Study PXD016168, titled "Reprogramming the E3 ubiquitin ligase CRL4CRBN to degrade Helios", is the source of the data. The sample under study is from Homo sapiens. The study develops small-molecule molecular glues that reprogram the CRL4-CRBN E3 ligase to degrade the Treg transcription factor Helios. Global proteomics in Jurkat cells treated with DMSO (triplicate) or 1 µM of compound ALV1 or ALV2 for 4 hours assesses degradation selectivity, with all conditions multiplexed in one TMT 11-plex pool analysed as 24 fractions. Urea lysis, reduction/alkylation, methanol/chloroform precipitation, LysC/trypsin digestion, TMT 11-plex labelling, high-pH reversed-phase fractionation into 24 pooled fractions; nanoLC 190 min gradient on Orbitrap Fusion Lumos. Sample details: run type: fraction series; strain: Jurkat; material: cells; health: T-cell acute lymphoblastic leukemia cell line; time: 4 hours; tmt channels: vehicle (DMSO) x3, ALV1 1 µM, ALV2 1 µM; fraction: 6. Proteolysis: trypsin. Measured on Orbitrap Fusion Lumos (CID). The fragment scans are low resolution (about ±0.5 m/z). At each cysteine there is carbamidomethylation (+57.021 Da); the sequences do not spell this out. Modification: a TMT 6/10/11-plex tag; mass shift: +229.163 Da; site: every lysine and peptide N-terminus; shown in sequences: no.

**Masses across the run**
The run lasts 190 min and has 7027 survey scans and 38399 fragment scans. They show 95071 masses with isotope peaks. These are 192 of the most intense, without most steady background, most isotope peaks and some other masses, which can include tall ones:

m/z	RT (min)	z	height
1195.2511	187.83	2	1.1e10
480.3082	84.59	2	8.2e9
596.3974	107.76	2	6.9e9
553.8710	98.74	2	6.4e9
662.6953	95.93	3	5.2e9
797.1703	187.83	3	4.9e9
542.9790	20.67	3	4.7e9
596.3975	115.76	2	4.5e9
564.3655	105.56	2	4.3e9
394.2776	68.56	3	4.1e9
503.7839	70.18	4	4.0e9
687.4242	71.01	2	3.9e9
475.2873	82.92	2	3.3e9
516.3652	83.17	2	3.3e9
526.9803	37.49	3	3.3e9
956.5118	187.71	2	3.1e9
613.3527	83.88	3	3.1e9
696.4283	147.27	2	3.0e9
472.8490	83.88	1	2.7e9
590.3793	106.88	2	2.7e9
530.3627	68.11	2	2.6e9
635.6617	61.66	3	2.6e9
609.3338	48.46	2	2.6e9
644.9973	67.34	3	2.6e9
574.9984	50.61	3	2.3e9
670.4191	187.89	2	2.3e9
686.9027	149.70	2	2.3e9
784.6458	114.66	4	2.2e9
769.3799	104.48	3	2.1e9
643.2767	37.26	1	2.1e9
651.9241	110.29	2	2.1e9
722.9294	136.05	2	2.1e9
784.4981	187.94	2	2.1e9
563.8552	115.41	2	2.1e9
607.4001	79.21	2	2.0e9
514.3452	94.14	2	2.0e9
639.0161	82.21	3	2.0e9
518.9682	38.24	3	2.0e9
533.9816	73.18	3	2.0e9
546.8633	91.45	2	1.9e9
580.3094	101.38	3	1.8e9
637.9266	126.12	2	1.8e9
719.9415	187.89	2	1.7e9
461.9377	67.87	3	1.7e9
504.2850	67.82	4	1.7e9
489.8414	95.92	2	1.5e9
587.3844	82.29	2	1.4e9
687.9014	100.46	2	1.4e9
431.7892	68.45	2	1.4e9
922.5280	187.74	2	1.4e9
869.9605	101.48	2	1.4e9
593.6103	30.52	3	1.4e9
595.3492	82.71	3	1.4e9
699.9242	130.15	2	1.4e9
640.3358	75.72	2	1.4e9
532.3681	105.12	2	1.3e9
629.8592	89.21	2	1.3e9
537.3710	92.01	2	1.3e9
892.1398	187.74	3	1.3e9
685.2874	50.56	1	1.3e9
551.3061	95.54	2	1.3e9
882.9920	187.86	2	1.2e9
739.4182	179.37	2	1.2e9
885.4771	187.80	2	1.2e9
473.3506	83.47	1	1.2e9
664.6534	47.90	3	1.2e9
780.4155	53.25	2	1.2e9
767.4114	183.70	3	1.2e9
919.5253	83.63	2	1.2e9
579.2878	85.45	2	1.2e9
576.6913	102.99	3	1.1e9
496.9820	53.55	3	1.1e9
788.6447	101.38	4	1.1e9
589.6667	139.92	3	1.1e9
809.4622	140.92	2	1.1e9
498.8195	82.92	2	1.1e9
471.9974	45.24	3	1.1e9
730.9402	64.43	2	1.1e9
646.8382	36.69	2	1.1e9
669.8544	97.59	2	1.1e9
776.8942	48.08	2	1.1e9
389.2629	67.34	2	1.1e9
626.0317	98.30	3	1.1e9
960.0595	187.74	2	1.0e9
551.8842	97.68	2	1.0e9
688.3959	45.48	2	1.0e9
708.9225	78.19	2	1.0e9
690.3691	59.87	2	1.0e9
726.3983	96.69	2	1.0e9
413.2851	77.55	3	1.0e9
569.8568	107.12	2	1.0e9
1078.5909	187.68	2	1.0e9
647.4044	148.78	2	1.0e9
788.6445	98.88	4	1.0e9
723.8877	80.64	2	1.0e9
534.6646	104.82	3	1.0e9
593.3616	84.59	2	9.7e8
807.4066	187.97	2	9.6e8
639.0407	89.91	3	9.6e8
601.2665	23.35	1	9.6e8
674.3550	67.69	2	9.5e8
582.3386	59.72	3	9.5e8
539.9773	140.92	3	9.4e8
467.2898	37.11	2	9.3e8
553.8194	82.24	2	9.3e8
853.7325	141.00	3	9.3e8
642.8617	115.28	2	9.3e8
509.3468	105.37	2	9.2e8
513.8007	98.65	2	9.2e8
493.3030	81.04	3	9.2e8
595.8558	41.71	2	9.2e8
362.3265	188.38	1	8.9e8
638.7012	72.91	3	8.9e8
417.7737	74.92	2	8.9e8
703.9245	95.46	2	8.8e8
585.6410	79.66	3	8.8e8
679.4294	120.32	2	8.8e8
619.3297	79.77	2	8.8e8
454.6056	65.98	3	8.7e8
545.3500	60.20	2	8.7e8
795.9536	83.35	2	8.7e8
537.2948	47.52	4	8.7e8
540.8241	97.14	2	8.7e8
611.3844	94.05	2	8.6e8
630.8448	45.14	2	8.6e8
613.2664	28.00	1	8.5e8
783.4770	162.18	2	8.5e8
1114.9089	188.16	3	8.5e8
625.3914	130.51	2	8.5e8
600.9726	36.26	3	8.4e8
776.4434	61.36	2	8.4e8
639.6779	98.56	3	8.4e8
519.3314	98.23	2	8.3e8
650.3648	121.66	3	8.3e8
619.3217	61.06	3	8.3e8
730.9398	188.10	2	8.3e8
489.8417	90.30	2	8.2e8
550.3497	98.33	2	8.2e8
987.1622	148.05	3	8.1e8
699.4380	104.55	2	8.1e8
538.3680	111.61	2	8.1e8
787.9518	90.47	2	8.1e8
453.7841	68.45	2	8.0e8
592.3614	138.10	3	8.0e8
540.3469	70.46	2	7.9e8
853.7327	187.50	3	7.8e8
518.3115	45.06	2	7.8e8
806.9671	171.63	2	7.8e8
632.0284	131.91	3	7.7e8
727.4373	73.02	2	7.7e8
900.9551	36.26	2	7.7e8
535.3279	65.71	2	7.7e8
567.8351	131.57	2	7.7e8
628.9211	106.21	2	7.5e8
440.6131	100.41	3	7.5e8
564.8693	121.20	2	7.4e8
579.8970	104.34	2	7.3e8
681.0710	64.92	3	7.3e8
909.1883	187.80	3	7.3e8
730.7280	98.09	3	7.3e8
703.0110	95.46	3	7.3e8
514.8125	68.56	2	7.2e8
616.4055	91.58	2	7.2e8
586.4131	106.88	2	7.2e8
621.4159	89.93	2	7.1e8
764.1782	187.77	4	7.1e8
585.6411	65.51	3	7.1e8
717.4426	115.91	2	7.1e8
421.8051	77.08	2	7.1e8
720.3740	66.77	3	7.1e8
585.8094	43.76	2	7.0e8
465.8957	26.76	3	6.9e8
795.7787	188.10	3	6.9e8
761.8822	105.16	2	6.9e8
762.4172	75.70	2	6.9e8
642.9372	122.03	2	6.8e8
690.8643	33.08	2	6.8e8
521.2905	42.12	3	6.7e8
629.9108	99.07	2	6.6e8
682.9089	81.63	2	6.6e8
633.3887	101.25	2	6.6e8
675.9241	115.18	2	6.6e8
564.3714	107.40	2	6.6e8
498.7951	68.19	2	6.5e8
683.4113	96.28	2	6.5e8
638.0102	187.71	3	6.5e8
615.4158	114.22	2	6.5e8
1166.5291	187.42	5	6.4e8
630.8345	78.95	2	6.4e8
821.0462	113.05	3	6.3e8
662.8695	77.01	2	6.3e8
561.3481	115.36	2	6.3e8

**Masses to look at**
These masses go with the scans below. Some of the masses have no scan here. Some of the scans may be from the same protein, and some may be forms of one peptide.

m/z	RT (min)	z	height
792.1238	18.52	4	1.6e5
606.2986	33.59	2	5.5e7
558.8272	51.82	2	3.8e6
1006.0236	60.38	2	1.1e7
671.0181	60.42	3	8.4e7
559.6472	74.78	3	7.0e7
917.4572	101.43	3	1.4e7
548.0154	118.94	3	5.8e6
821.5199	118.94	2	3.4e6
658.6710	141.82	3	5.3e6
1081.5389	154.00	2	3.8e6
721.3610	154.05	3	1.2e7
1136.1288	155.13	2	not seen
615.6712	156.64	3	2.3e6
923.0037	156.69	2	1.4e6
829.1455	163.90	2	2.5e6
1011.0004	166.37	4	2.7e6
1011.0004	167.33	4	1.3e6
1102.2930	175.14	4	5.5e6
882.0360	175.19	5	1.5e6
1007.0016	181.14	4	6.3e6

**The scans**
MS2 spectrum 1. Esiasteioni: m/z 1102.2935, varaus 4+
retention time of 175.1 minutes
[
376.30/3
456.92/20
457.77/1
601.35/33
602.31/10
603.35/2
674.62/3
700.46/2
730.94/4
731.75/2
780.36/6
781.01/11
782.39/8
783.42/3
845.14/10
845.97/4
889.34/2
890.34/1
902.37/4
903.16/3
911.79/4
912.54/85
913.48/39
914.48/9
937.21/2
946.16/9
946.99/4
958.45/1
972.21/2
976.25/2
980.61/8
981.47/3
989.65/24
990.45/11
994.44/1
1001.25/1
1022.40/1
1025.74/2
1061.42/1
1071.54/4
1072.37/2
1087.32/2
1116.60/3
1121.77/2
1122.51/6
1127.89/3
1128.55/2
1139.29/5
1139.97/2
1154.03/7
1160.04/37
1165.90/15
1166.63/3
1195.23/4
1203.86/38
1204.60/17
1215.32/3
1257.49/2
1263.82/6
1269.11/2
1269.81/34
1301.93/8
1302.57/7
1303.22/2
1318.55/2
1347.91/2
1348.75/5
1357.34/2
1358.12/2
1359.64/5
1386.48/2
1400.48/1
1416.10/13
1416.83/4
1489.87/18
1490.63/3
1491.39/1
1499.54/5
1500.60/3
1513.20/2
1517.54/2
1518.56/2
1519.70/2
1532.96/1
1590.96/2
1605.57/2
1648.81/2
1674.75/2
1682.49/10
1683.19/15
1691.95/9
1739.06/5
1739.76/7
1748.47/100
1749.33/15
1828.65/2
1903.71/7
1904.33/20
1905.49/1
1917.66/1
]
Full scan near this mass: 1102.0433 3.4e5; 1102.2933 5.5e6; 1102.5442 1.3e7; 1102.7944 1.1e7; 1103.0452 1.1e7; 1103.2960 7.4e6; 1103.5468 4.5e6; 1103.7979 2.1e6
Fragment annotation: 376.30 [y1 +K], 601.35 [y3 +PQ], 912.54 [y6 +PDV], 456.92 [y6 2+], 1166.63 [y19 2+], 1215.32 [y20 2+ +P], 782.39 [b5], 674.62 [b10 2+], 730.94 [b11 2+ +L], 845.14 [b13 2+ +VE], 902.37 [b14 2+ +D], 946.16 [b15 2+ +S], 989.65 [b16 2+ +S], 1139.29 [b19 2+ +PDS], 1203.86 [b20 2+ +E], 1301.93 [b22 2+ +PV], 1416.10 [b24 2+ +DL], 980.61 [b16-H2O 2+], 1682.49 [b29-H2O 2+], 602.31 [y3 isotope], 783.42 [b5 isotope], 913.48 [y6 isotope]
Best hit: VEQPVPDHSELVEDSSPDSEPVDLFSDDSIPDVPQK 0.98

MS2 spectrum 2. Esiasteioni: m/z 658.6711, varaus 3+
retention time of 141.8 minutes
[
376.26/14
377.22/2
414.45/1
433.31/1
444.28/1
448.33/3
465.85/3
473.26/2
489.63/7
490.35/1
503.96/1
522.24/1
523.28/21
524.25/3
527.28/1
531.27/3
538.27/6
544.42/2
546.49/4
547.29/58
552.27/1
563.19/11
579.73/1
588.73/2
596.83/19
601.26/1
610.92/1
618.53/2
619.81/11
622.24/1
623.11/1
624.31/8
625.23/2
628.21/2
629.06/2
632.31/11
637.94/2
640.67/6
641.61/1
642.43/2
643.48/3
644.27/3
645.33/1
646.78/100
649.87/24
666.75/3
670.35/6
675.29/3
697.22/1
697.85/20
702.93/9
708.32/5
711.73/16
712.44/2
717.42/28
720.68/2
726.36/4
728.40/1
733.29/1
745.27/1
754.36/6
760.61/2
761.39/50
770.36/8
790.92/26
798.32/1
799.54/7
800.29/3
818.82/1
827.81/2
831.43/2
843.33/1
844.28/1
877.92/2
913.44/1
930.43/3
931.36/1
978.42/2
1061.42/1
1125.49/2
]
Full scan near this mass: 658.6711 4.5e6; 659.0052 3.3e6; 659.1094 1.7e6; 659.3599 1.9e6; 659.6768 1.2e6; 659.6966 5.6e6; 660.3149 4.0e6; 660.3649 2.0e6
Fragment annotation: 376.26 [y1 +K], 523.28 [y2 +F], 624.31 [y3 +T], 670.35 [b4], 799.54 [b5 +E], 930.43 [b6 +M], 465.85 [b6 2+], 531.27 [b7 2+ +M], 632.31 [b9 2+ +DS], 726.36 [b11 2+ +ST], 708.32 [y10-H2O 2+], 666.75 [b10-H2O 2+], 790.92 [b12-H2O 2+], 717.42 [y10 2+ or b11-H2O 2+], 377.22 [y1 isotope], 524.25 [y2 isotope], 625.23 [y3 isotope], 931.36 [b6 isotope]
Best hit: LTPEEMMDSSTFK 0.99

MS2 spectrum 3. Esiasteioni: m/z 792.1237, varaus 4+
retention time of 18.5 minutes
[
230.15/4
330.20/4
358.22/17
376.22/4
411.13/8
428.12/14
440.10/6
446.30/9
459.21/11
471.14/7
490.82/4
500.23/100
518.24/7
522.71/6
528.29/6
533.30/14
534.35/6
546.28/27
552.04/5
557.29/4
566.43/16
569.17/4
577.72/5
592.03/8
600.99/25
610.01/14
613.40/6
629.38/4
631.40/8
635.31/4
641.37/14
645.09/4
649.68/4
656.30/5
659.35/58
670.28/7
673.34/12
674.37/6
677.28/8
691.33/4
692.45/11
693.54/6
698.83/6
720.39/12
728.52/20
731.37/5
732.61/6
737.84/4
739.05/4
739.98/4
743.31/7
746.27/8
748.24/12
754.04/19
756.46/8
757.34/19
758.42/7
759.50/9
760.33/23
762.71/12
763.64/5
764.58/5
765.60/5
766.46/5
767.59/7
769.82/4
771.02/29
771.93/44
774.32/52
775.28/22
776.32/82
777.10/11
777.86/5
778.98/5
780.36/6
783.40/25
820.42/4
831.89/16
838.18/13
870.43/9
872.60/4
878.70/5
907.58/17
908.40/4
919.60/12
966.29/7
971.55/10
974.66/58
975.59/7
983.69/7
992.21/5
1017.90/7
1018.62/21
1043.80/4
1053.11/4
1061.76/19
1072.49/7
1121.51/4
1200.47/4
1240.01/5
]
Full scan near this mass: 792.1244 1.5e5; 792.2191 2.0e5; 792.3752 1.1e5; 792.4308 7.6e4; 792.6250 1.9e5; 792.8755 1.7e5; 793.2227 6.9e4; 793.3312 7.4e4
Fragment annotation: 446.30 [y4], 533.30 [y5 +S], 670.28 [y6 +H], 757.34 [y7 +S], 870.43 [y8 +I], 971.55 [y9 +T], 1072.49 [y10 +T], 974.66 [y18 2+], 1061.76 [y20 2+ +SS], 754.04 [y21 3+ +H], 831.89 [y23 3+ +SM[Oxidation]], 673.34 [b4], 760.33 [b5 +S], 566.43 [b8 2+ +M[Oxidation]HS], 610.01 [b9 2+ +S], 919.60 [b15 2+], 771.93 [b13-H2O 2+], 600.99 [y11 2+ or b9-H2O 2+], 838.18 [b14 2+ or y15-H2O 2+], 907.58 [b6 or b23 3+], 534.35 [y5 isotope], 674.37 [b4 isotope], 758.42 [y7 isotope]
Best hit: LSQN[Deamidated]SM[Oxidation]HSSPASSNYQQTTISHSPSSR 0.75; alternatively LSQ[Deamidated]NSM[Oxidation]HSSPASSNYQQTTISHSPSSR 0.25
Localization is not certain.

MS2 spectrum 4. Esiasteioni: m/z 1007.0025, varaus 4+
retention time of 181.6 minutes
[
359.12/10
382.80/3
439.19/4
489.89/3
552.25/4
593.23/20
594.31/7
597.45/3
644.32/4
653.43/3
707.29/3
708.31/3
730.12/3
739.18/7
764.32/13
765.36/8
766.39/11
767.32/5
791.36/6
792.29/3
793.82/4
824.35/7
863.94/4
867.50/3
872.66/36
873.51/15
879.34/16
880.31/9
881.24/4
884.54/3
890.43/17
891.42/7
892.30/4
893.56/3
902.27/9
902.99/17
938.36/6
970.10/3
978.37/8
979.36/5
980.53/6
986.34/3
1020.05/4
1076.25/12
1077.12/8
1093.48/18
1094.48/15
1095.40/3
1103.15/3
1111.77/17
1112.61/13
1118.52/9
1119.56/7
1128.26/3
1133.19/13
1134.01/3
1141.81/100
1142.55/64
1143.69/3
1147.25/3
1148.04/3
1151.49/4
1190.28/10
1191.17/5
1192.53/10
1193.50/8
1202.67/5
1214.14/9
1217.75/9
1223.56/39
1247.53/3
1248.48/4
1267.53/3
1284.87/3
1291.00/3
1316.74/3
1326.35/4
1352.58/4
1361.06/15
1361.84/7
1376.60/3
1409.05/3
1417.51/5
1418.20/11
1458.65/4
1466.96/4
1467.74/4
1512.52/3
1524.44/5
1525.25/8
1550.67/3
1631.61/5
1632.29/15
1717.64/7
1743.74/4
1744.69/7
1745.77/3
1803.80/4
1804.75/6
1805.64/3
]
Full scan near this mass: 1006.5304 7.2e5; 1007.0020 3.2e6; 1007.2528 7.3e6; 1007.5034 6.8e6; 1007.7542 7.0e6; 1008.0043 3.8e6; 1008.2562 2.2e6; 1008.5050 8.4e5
Fragment annotation: 359.12 [y3 +PSR], 593.23 [y5 +PH], 707.29 [y6 +N], 764.32 [y7 +G], 879.34 [y8 +D], 978.37 [y9 +V], 1093.48 [y10 +D], 1192.53 [y11 +V], 1743.74 [y16], 872.66 [y16 2+], 1111.77 [y20 2+], 1147.25 [y21 2+ +A], 644.32 [b4], 791.36 [b5 +F], 890.43 [b6 +V], 1118.52 [b8 +LD], 1247.53 [b9 +E], 1803.80 [b14], 1076.25 [b17 2+ +PHL], 1141.81 [b18 2+ +M], 1190.28 [b19 2+ +P], 1361.06 [b22 2+ +PPF], 1458.65 [b11-H2O], 594.31 [y5 isotope], 765.36 [y7 isotope], 792.29 [b5 isotope], 880.31 [y8 isotope], 891.42 [b6 isotope], 979.36 [y9 isotope], 1094.48 [y10 isotope], 1119.56 [b8 isotope], 1193.50 [y11 isotope]
Best hit: DANNFVLDEQTQQAPHLMPPPFLVDVDGNPHPSR 0.99

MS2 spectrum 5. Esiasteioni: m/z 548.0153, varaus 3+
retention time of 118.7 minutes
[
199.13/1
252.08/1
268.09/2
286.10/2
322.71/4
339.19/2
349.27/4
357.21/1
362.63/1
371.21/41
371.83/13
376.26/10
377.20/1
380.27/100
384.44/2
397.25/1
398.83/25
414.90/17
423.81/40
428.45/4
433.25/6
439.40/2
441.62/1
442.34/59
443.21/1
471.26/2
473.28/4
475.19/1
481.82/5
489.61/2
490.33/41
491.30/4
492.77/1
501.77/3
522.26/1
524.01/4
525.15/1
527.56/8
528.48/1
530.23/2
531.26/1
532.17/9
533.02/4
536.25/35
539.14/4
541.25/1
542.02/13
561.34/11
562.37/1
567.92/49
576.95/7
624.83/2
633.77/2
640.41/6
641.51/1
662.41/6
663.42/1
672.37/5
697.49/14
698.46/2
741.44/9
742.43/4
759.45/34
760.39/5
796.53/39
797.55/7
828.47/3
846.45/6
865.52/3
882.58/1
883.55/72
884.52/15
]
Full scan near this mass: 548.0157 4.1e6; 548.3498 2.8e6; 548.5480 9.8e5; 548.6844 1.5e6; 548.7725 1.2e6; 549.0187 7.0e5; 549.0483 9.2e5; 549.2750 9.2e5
Fragment annotation: 376.26 [y1 +K], 490.33 [y2 +N], 561.34 [y3 +A], 662.41 [y4 +T], 759.45 [y5 +P], 380.27 [y5 2+], 846.45 [y6 +S], 423.81 [y6 2+], 501.77 [y8 2+ +GV], 527.56 [b3 +ALI], 640.41 [b4 +L], 697.49 [b5 +G], 796.53 [b6 +V], 398.83 [b6 2+], 883.55 [b7 +S], 442.34 [b7 2+], 576.95 [b10 2+ +PTA], 741.44 [y5-H2O], 828.47 [y6-H2O], 414.90 [y6-H2O 2+], 865.52 [b7-H2O], 433.25 [b7-H2O 2+], 481.82 [b8-H2O 2+], 567.92 [b10-H2O 2+], 624.83 [b11-H2O 2+], 377.20 [y1 isotope], 491.30 [y2 isotope], 528.48 [b3 isotope], 562.37 [y3 isotope], 641.51 [b4 isotope], 663.42 [y4 isotope], 698.46 [b5 isotope], 760.39 [y5 isotope], 797.55 [b6 isotope], 884.52 [b7 isotope]
Best hit: ALILGVSPTANK 0.99

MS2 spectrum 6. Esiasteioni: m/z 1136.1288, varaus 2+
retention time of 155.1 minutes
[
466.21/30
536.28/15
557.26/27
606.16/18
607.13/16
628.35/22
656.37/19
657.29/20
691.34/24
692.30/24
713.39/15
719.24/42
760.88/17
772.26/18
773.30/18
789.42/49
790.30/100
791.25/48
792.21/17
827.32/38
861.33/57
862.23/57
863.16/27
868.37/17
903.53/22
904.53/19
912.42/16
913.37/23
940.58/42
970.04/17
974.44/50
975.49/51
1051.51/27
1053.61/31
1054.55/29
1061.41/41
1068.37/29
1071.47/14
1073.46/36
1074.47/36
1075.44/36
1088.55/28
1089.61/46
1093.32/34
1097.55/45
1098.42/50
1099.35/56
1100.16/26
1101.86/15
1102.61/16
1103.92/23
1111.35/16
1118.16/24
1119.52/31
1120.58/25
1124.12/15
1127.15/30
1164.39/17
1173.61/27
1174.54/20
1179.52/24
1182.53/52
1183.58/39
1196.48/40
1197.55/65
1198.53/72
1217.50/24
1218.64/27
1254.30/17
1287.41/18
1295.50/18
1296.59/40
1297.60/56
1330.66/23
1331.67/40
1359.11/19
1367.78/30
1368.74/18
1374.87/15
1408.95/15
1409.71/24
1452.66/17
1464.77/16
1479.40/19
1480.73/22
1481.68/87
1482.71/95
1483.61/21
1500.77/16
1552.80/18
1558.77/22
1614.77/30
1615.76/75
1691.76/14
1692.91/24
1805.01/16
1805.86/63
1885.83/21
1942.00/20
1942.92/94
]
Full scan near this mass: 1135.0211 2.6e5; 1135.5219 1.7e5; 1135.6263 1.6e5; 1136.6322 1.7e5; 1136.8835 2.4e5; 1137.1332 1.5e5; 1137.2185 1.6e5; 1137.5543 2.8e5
Fragment annotation: 466.21 [y3 +YQR], 692.30 [y5 +LI], 789.42 [y6 +P], 903.53 [y7 +N], 974.44 [y8 +A], 1088.55 [y9 +N], 1217.50 [y10 +E], 1330.66 [y11 +L], 1500.77 [y13 +GL], 1614.77 [y15 +GG], 1942.00 [y20], 557.26 [b5], 656.37 [b6 +V], 713.39 [b7 +G], 827.32 [b9 +GG], 940.58 [b10 +L], 1053.61 [b11 +L], 1182.53 [b12 +E], 1296.59 [b13 +N], 1367.78 [b14 +A], 1481.68 [b15 +N], 1691.76 [b17 +PL], 1805.01 [b18 +I], 1071.47 [y9-NH3], 1464.77 [b15-NH3], 628.35 [a6], 912.42 [a10], 1183.58 [b12 isotope], 1368.74 [b14 isotope]
Best hit: VGGGGVGGGLLENANPLIYQR picked at isotope +1 0.90; alternatively VGGGGVGGGLLEN[Deamidated]ANPLIYQR 0.05
The 1 Da shift has two readings: isotope or deamidation.

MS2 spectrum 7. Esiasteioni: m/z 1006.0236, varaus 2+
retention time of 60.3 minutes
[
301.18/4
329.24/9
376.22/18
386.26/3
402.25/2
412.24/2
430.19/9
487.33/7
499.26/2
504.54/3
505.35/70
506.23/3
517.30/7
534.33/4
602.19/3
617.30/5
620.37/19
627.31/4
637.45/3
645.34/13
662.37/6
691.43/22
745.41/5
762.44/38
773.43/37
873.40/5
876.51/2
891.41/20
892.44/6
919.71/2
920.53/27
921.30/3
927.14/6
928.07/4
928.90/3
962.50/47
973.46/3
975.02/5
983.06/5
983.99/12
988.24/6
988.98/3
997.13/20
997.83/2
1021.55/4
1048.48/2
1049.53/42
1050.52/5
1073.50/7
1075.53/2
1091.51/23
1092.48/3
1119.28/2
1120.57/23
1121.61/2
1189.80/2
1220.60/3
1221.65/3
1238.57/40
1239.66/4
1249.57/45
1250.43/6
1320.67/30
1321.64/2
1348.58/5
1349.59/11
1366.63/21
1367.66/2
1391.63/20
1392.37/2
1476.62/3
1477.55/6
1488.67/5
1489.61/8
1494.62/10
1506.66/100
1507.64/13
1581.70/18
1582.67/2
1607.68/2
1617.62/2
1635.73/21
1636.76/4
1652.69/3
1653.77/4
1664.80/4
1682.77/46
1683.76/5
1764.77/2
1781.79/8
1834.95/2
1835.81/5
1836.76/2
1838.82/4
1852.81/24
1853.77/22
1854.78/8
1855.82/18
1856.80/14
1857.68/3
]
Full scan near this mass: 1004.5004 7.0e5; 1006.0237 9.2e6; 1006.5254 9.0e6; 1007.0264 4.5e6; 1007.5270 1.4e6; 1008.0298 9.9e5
Fragment annotation: 376.22 [y1 +K], 505.35 [y2 +E], 620.37 [y3 +D], 691.43 [y4 +A], 762.44 [y5 +A], 891.41 [y6 +E], 962.50 [y7 +A], 1091.51 [y8 +E], 1238.57 [y9 +F], 1366.63 [y10 +Q], 1494.62 [y11 +Q], 1581.70 [y12 +S], 1682.77 [y13 +T], 329.24 [b1 +V], 430.19 [b2 +T], 517.30 [b3 +S], 645.34 [b4 +Q], 773.43 [b5 +Q], 920.53 [b6 +F], 1049.53 [b7 +E], 1120.57 [b8 +A], 1249.57 [b9 +E], 1320.67 [b10 +A], 1391.63 [b11 +A], 1506.66 [b12 +D], 1635.73 [b13 +E], 487.33 [y2-H2O], 873.40 [y6-H2O], 1073.50 [y8-H2O], 1220.60 [y9-H2O], 1348.58 [y10-H2O], 1349.59 [y10-NH3], 1476.62 [y11-H2O], 1664.80 [y13-H2O], 412.24 [b2-H2O], 499.26 [b3-H2O], 627.31 [b4-H2O], 1488.67 [b12-H2O], 1489.61 [b12-NH3], 301.18 [a1], 402.25 [a2], 617.30 [a4], 1021.55 [a7], 997.13 [precursor-H2O 2+], 506.23 [y2 isotope], 1050.52 [b7 isotope], 1092.48 [y8 isotope], 1121.61 [b8 isotope], 1239.66 [y9 isotope], 1250.43 [b9 isotope], 1321.64 [b10 isotope], 1367.66 [y10 isotope], 1507.64 [b12 isotope], 1582.67 [y12 isotope], 1636.76 [b13 isotope], 1683.76 [y13 isotope]
Best hit: VTSQQFEAEAADEK 0.99

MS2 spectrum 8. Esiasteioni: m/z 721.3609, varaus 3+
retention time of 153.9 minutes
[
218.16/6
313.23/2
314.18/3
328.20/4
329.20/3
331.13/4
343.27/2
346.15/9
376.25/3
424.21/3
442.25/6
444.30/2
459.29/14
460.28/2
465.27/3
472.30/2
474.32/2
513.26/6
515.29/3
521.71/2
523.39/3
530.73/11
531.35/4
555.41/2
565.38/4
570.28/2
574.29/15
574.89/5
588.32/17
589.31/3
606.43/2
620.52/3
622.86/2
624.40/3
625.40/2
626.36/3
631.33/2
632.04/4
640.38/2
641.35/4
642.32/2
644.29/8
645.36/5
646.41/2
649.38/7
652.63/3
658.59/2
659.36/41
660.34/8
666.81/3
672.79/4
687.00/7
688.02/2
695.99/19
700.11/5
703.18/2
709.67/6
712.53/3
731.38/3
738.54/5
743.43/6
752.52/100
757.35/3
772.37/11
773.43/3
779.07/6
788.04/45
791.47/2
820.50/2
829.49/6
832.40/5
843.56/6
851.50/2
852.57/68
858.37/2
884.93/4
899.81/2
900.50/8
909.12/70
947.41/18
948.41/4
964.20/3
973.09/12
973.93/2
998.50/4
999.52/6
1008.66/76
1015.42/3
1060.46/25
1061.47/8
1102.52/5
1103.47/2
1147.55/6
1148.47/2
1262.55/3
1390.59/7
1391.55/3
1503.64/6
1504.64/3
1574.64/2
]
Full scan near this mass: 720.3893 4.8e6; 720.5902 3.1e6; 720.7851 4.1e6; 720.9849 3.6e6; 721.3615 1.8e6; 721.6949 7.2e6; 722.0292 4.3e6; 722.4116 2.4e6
Fragment annotation: 218.16 [y2 +AQ], 346.15 [y3 +Q], 459.29 [y4 +L], 588.32 [y5 +E], 659.36 [y6 +A], 772.37 [y7 +I], 900.50 [y8 +Q], 1015.42 [y9 +D], 1102.52 [y10 +S], 343.27 [b1 +L], 472.30 [b2 +E], 644.29 [b4 +GD], 731.38 [b5 +S], 832.40 [b6 +T], 947.41 [b7 +D], 1060.46 [b8 +L], 530.73 [b8 2+], 1147.55 [b9 +S], 574.29 [b9 2+], 1262.55 [b10 +D], 1390.59 [b11 +Q], 695.99 [b11 2+], 1503.64 [b12 +I], 752.52 [b12 2+], 788.04 [b13 2+ +A], 852.57 [b14 2+ +E], 909.12 [b15 2+ +L], 973.09 [b16 2+ +Q], 1008.66 [b17 2+ +A], 442.25 [y4-NH3], 570.28 [y5-H2O], 641.35 [y6-H2O], 998.50 [y9-NH3], 626.36 [b4-H2O], 444.30 [a2], 460.28 [y4 isotope], 589.31 [y5 isotope], 645.36 [b4 isotope], 660.34 [y6 isotope], 773.43 [y7 isotope], 948.41 [b7 isotope], 1061.47 [b8 isotope], 1103.47 [y10 isotope], 1148.47 [b9 isotope], 1391.55 [b11 isotope], 1504.64 [b12 isotope]
Best hit: LEGDSTDLSDQIAELQAQ 0.99

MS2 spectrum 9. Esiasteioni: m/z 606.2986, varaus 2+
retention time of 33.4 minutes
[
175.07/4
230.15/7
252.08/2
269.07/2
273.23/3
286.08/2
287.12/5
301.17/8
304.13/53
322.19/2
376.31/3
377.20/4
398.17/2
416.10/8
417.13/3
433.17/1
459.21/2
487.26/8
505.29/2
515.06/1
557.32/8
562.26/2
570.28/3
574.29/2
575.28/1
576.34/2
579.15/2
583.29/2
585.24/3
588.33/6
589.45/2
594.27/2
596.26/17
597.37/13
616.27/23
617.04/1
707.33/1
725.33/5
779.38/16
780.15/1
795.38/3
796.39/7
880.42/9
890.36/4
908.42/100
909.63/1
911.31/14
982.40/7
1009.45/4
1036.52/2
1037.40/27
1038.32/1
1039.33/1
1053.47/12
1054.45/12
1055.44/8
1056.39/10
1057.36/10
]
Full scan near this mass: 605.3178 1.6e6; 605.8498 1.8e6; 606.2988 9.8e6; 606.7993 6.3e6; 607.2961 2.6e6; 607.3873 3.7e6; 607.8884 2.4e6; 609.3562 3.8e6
Fragment annotation: 175.07 [y1 +R], 304.13 [y2 +E], 433.17 [y3 +E], 596.26 [y4 +Y], 725.33 [y5 +E], 911.31 [y6 +W], 301.17 [b1 +A], 487.26 [b2 +W], 616.27 [b3 +E], 779.38 [b4 +Y], 908.42 [b5 +E], 1037.40 [b6 +E], 286.08 [y2-H2O], 287.12 [y2-NH3], 416.10 [y3-NH3], 890.36 [b5-H2O], 273.23 [a1], 459.21 [a2], 588.33 [a3], 880.42 [a5], 1009.45 [a6], 417.13 [y3-NH3 isotope], 1038.32 [b6 isotope]
Best hit: AWEYEER 0.99

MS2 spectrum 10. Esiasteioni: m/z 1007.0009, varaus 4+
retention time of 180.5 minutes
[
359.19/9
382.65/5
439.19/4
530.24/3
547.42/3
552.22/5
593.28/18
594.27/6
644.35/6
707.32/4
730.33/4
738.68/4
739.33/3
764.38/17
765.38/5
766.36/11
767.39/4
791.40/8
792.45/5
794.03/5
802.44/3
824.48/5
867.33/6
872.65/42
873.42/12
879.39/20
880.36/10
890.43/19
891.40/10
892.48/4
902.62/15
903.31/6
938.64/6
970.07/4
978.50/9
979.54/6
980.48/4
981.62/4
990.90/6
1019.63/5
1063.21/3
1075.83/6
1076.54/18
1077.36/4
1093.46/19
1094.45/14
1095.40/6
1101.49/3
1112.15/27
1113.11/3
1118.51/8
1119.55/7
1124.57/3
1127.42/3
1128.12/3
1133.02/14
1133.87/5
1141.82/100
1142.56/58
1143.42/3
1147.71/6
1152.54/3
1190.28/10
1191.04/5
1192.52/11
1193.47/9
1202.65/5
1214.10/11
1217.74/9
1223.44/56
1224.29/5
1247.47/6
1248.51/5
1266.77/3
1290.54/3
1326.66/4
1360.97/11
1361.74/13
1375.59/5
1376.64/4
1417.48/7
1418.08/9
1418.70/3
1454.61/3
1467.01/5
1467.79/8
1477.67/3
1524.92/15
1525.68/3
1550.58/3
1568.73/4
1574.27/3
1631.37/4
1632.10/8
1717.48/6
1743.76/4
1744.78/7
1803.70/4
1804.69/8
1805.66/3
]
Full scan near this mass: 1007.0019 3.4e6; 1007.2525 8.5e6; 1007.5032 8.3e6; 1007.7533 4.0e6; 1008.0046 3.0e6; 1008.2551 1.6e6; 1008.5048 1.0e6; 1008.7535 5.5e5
Same precursor as scan 4. Shared peaks include scan 4's y6, y7, y8, y9, y10, y11, y16 and y16 2+.
Fragment annotation: 359.19 [y3 +PSR], 593.28 [y5 +PH], 707.32 [y6 +N], 764.38 [y7 +G], 382.65 [y7 2+], 879.39 [y8 +D], 978.50 [y9 +V], 1093.46 [y10 +D], 1192.52 [y11 +V], 1743.76 [y16], 872.65 [y16 2+], 1063.21 [y19 2+ +HLM], 530.24 [b3 +DAN], 644.35 [b4 +N], 791.40 [b5 +F], 890.43 [b6 +V], 1118.51 [b8 +LD], 1375.59 [b10 +EQ], 902.62 [b14 2+], 1141.82 [b18 2+], 1190.28 [b19 2+ +P], 1360.97 [b22 2+ +PPF], 1631.37 [b27 2+], 1101.49 [b8-NH3], 1076.54 [b17 2+ or y10-NH3], 1133.02 [b18-NH3 2+ or b18-H2O 2+], 594.27 [y5 isotope], 765.38 [y7 isotope], 792.45 [b5 isotope], 880.36 [y8 isotope], 891.40 [b6 isotope], 979.54 [y9 isotope], 1094.45 [y10 isotope], 1119.55 [b8 isotope], 1193.47 [y11 isotope], 1376.64 [b10 isotope]
Best hit: DANNFVLDEQTQQAPHLMPPPFLVDVDGNPHPSR 0.99

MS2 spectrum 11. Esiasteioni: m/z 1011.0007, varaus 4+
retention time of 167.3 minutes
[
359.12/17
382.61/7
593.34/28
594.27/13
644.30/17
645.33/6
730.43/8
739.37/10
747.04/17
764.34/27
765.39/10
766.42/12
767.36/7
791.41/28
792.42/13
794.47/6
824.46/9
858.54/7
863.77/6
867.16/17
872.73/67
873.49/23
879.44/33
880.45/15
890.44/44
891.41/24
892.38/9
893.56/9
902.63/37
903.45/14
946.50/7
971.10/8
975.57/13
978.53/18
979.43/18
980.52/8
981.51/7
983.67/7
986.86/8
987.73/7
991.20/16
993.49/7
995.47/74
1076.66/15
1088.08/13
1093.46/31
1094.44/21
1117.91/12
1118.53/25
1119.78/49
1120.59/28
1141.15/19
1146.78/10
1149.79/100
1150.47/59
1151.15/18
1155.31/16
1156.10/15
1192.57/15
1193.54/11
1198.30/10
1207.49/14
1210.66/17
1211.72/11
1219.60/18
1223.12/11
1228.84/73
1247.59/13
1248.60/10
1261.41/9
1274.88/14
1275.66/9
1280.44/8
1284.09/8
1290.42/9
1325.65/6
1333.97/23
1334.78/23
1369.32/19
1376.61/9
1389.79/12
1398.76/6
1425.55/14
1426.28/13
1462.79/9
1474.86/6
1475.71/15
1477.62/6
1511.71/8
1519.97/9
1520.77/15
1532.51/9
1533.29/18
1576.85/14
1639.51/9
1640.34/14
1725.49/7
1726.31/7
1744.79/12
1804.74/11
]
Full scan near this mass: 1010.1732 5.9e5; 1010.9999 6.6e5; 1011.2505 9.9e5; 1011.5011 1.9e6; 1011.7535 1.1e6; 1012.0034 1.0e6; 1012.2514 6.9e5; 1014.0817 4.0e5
Relative to scan 4, this peptide measures about 15.99 Da heavier. Recurring here: scan 4's y3, y5, y7, y8, y9, y10, y11 and y16 2+. Shifted by that mass, divided by the ion's charge: that scan's b18 2+ to 1149.79, b19 2+ to 1198.30, y20 2+ to 1119.78, y21 2+ to 1155.31.
Fragment annotation: 359.12 [y3 +PSR], 593.34 [y5 +PH], 764.34 [y7 +GN], 382.61 [y7 2+], 879.44 [y8 +D], 978.53 [y9 +V], 1093.46 [y10 +D], 1192.57 [y11 +V], 872.73 [y16 2+], 1119.78 [y20 2+], 747.04 [y20 3+], 1155.31 [y21 2+ +A], 1333.97 [y24 2+ +TQQ], 1519.97 [y27 2+ +DEQ], 644.30 [b4], 791.41 [b5 +F], 890.44 [b6 +V], 1118.53 [b8 +LD], 1247.59 [b9 +E], 902.63 [b14 2+], 1149.79 [b18 2+], 1198.30 [b19 2+ +P], 1425.55 [b23 2+], 1474.86 [b24 2+ +V], 1532.51 [b25 2+ +D], 1639.51 [b27 2+ +VD], 993.49 [y18-H2O 2+], 975.57 [a7 or y26 3+], 1219.60 [a9 or y22 2+], 594.27 [y5 isotope], 645.33 [b4 isotope], 765.39 [y7 isotope], 792.42 [b5 isotope], 880.45 [y8 isotope], 891.41 [b6 isotope], 1094.44 [y10 isotope], 1193.54 [y11 isotope], 1248.60 [b9 isotope]
Best hit: DANNFVLDEQTQQAPHLM[Oxidation]PPPFLVDVDGNPHPSR 0.99

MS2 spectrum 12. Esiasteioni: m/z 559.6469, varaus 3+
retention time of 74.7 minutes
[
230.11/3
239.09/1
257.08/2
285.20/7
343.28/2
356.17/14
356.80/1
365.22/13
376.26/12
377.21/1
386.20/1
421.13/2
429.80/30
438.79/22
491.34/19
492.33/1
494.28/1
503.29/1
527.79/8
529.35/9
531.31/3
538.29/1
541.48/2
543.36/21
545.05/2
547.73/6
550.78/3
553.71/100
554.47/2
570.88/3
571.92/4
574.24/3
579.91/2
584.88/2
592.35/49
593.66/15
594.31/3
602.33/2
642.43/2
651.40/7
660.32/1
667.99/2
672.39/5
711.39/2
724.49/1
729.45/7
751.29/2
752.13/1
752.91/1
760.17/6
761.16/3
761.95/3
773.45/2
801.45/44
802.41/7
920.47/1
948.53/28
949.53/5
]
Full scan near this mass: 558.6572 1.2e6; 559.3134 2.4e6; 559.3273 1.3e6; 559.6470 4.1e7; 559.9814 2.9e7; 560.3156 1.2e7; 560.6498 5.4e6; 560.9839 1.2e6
Fragment annotation: 376.26 [y1 +K], 491.34 [y2 +D], 592.35 [y3 +T], 729.45 [y4 +H], 365.22 [y4 2+], 438.79 [y5 2+ +F], 667.99 [y9 2+], 672.39 [b4], 801.45 [b5 +E], 948.53 [b6 +F], 543.36 [b7 2+ +H], 593.66 [b8 2+ +T], 651.40 [b9 2+ +D], 574.24 [y3-H2O], 429.80 [y5-H2O 2+], 550.78 [y7-H2O 2+], 531.31 [a3], 553.71 [precursor-H2O 3+], 377.21 [y1 isotope], 492.33 [y2 isotope], 802.41 [b5 isotope], 949.53 [b6 isotope]
Best hit: ISELEFHTDK 0.99

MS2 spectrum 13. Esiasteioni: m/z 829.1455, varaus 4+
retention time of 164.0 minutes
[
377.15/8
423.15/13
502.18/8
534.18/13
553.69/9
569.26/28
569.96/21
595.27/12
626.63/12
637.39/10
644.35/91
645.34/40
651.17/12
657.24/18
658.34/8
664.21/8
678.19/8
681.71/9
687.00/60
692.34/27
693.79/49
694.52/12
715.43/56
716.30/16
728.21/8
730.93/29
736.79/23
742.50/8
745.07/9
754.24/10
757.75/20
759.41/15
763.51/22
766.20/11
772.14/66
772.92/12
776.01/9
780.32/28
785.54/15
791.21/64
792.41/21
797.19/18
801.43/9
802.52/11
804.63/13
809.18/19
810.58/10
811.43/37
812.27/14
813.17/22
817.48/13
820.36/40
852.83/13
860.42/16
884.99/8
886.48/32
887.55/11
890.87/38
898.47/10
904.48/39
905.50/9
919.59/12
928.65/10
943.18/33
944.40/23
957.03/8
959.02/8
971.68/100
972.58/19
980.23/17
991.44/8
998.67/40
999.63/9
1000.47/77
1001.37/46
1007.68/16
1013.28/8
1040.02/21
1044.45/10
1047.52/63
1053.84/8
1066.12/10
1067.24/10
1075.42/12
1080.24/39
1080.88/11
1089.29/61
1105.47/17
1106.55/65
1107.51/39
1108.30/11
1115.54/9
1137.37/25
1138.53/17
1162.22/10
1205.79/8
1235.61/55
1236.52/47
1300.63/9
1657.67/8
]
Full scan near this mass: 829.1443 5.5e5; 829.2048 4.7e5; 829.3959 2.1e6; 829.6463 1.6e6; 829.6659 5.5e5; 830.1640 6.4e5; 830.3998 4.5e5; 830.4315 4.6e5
Fragment annotation: no assignments
Best hit: unidentified

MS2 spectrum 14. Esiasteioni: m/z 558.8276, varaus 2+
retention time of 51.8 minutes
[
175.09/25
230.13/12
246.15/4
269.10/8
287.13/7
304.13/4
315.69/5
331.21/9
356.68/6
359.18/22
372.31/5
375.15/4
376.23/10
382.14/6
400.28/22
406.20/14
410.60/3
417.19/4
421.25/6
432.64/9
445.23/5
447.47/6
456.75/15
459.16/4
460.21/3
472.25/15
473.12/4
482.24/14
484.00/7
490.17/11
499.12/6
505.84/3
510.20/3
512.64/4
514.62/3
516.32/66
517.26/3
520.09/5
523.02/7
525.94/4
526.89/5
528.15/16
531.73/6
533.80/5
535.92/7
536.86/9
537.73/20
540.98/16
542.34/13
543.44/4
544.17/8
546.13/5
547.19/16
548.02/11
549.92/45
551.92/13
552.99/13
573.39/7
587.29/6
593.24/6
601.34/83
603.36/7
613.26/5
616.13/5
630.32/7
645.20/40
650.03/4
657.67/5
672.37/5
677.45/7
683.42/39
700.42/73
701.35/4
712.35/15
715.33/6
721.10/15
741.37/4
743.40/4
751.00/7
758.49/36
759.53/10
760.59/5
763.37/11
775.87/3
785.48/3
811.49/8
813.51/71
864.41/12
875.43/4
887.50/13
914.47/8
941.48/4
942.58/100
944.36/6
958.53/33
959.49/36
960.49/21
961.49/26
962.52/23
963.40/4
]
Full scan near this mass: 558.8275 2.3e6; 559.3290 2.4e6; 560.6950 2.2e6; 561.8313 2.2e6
Fragment annotation: 175.09 [y1 +R], 304.13 [y2 +E], 417.19 [y3 +L], 516.32 [y4 +V], 645.20 [y5 +E], 758.49 [y6 +L], 359.18 [b1 +E], 472.25 [b2 +L], 601.34 [b3 +E], 700.42 [b4 +V], 813.51 [b5 +L], 942.58 [b6 +E], 287.13 [y2-NH3], 400.28 [y3-NH3], 331.21 [a1], 573.39 [a3], 785.48 [a5], 549.92 [precursor-H2O 2+], 473.12 [b2 isotope], 517.26 [y4 isotope], 701.35 [b4 isotope], 759.53 [y6 isotope]
Best hit: ELEVLER 0.90; alternatively EIEVLER 0.10
I/L variants: identical fragment masses.

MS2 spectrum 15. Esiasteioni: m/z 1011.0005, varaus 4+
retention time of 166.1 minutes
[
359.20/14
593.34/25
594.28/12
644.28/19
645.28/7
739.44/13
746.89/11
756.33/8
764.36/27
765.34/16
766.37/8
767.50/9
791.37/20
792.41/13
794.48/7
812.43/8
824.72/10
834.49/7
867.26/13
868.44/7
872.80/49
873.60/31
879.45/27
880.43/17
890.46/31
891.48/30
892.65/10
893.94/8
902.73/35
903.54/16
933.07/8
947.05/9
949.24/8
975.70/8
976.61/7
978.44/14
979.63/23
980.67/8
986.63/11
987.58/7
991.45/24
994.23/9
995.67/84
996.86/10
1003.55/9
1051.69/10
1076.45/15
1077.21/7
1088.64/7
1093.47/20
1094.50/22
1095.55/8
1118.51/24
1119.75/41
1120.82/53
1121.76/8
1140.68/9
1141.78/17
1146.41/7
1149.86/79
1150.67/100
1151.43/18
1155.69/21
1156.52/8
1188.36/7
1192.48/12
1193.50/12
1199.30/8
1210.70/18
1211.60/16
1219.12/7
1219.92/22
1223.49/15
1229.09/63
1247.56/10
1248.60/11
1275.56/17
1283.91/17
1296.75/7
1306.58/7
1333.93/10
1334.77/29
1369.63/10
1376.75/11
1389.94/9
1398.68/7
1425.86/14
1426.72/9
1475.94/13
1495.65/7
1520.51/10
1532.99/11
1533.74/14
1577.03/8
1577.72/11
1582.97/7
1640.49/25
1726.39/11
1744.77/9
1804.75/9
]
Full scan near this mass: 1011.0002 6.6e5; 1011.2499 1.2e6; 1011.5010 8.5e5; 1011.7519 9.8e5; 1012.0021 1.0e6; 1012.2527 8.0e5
The same precursor as scan 11. The peaks in common include that scan's y8, y9, y10, y11, y16 2+, y20 2+, y20 3+ and y24 2+.
Fragment annotation: 359.20 [y3 +PSR], 593.34 [y5 +PH], 764.36 [y7 +GN], 879.45 [y8 +D], 978.44 [y9 +V], 1093.47 [y10 +D], 1192.48 [y11 +V], 872.80 [y16 2+], 1119.75 [y20 2+], 746.89 [y20 3+], 1219.12 [y22 2+ +QA], 1333.93 [y24 2+ +TQ], 644.28 [b4], 791.37 [b5 +F], 890.46 [b6 +V], 1003.55 [b7 +L], 1118.51 [b8 +D], 1247.56 [b9 +E], 1149.86 [b18 2+], 1140.68 [b18-H2O 2+], 1076.45 [y10-NH3 or b17 2+], 594.28 [y5 isotope], 645.28 [b4 isotope], 765.34 [y7 isotope], 792.41 [b5 isotope], 880.43 [y8 isotope]
Best hit: DANNFVLDEQTQQAPHLM[Oxidation]PPPFLVDVDGNPHPSR 0.99

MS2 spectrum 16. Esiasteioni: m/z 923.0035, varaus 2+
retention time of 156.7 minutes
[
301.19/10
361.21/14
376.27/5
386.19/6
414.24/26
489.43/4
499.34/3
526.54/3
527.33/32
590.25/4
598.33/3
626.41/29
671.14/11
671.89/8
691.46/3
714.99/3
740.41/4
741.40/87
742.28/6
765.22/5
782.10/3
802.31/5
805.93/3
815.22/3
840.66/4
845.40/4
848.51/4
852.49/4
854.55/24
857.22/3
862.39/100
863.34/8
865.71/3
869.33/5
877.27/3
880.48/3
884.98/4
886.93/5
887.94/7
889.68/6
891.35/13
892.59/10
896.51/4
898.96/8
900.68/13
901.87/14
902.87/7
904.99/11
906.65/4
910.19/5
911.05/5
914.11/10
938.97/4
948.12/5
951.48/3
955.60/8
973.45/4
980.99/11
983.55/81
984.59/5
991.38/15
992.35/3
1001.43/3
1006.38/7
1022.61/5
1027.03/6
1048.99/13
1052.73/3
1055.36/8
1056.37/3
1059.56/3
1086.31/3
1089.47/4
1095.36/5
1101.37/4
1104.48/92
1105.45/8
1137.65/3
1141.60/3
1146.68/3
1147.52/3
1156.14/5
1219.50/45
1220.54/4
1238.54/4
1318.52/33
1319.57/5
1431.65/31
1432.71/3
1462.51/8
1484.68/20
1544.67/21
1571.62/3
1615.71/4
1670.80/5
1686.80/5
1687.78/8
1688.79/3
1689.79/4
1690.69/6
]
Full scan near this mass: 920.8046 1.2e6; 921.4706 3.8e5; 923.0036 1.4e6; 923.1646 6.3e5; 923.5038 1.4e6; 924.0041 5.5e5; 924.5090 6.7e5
Fragment annotation: 361.21 [y3 +SVR], 765.22 [y7], 862.39 [y8 +P], 991.38 [y9 +E], 1104.48 [y10 +L], 1219.50 [y11 +D], 1318.52 [y12 +V], 1431.65 [y13 +L], 1544.67 [y14 +I], 301.19 [b1 +A], 414.24 [b2 +I], 527.33 [b3 +L], 626.41 [b4 +V], 741.40 [b5 +D], 854.55 [b6 +L], 983.55 [b7 +E], 1137.65 [b9 +PG], 1484.68 [b12 +TMD], 1670.80 [b14 +SV], 590.25 [y5-NH3], 845.40 [y8-NH3], 973.45 [y9-H2O], 386.19 [a2], 499.34 [a3], 598.33 [a4], 955.60 [a7], 914.11 [precursor-H2O 2+], 742.28 [b5 isotope], 863.34 [y8 isotope], 984.59 [b7 isotope], 992.35 [y9 isotope], 1105.45 [y10 isotope], 1220.54 [y11 isotope], 1319.57 [y12 isotope], 1432.71 [y13 isotope]
Best hit: AILVDLEPGTMDSVR 0.99

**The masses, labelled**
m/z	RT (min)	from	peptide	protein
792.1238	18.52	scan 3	LSQN[Deamidated]SM[Oxidation]HSSPASSNYQQTTISHSPSSR (site uncertain)	NIPBL
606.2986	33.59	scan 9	AWEYEER	NIPBL
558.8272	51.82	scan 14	ELEVLER	RTN4 (or a close relative)
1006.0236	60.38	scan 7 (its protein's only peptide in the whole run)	VTSQQFEAEAADEK	TTC33 (rests on one peptide)
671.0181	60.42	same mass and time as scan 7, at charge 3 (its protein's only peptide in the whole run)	VTSQQFEAEAADEK	TTC33 (rests on one peptide)
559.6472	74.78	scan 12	ISELEFHTDK	PHIP
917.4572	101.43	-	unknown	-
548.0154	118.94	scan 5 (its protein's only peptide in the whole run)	ALILGVSPTANK	DNAJC19 (rests on one peptide)
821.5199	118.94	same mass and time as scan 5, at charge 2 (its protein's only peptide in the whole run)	ALILGVSPTANK	DNAJC19 (rests on one peptide)
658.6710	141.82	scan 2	LTPEEMMDSSTFK	NIPBL
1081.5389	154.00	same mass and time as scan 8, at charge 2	LEGDSTDLSDQIAELQAQ	MYH9
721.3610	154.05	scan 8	LEGDSTDLSDQIAELQAQ	MYH9
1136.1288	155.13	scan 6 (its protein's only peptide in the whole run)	VGGGGVGGGLLENANPLIYQR picked at isotope +1	CIAO2B (rests on one peptide)
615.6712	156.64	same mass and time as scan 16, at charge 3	AILVDLEPGTMDSVR	TUBB (or a close relative)
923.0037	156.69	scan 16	AILVDLEPGTMDSVR	TUBB (or a close relative)
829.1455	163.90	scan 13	unknown	-
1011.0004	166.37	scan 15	DANNFVLDEQTQQAPHLM[Oxidation]PPPFLVDVDGNPHPSR	PHIP
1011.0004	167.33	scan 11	DANNFVLDEQTQQAPHLM[Oxidation]PPPFLVDVDGNPHPSR	PHIP
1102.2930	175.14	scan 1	VEQPVPDHSELVEDSSPDSEPVDLFSDDSIPDVPQK	RTN4
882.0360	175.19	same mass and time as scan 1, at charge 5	VEQPVPDHSELVEDSSPDSEPVDLFSDDSIPDVPQK	RTN4
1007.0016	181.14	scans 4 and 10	DANNFVLDEQTQQAPHLMPPPFLVDVDGNPHPSR	PHIP

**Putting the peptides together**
- Scans 1 and 14: 2 peptides of Reticulon-4 (RTN4, Q9NQC3). These scans cover residues 51-57 and 724-759 of its 1192 residues. 1 of the peptides could also come from a close relative.
- Scans 2, 3 and 9: 3 peptides of Nipped-B-like protein (NIPBL, Q6KC79). These scans cover residues 128-154, 1114-1120 and 1188-1200 of its 2804 residues.
- Scans 4, 10, 11, 12 and 15: 2 peptides of PH-interacting protein (PHIP, Q8WWQ0). These scans cover residues 358-367 and 568-601 of its 1821 residues.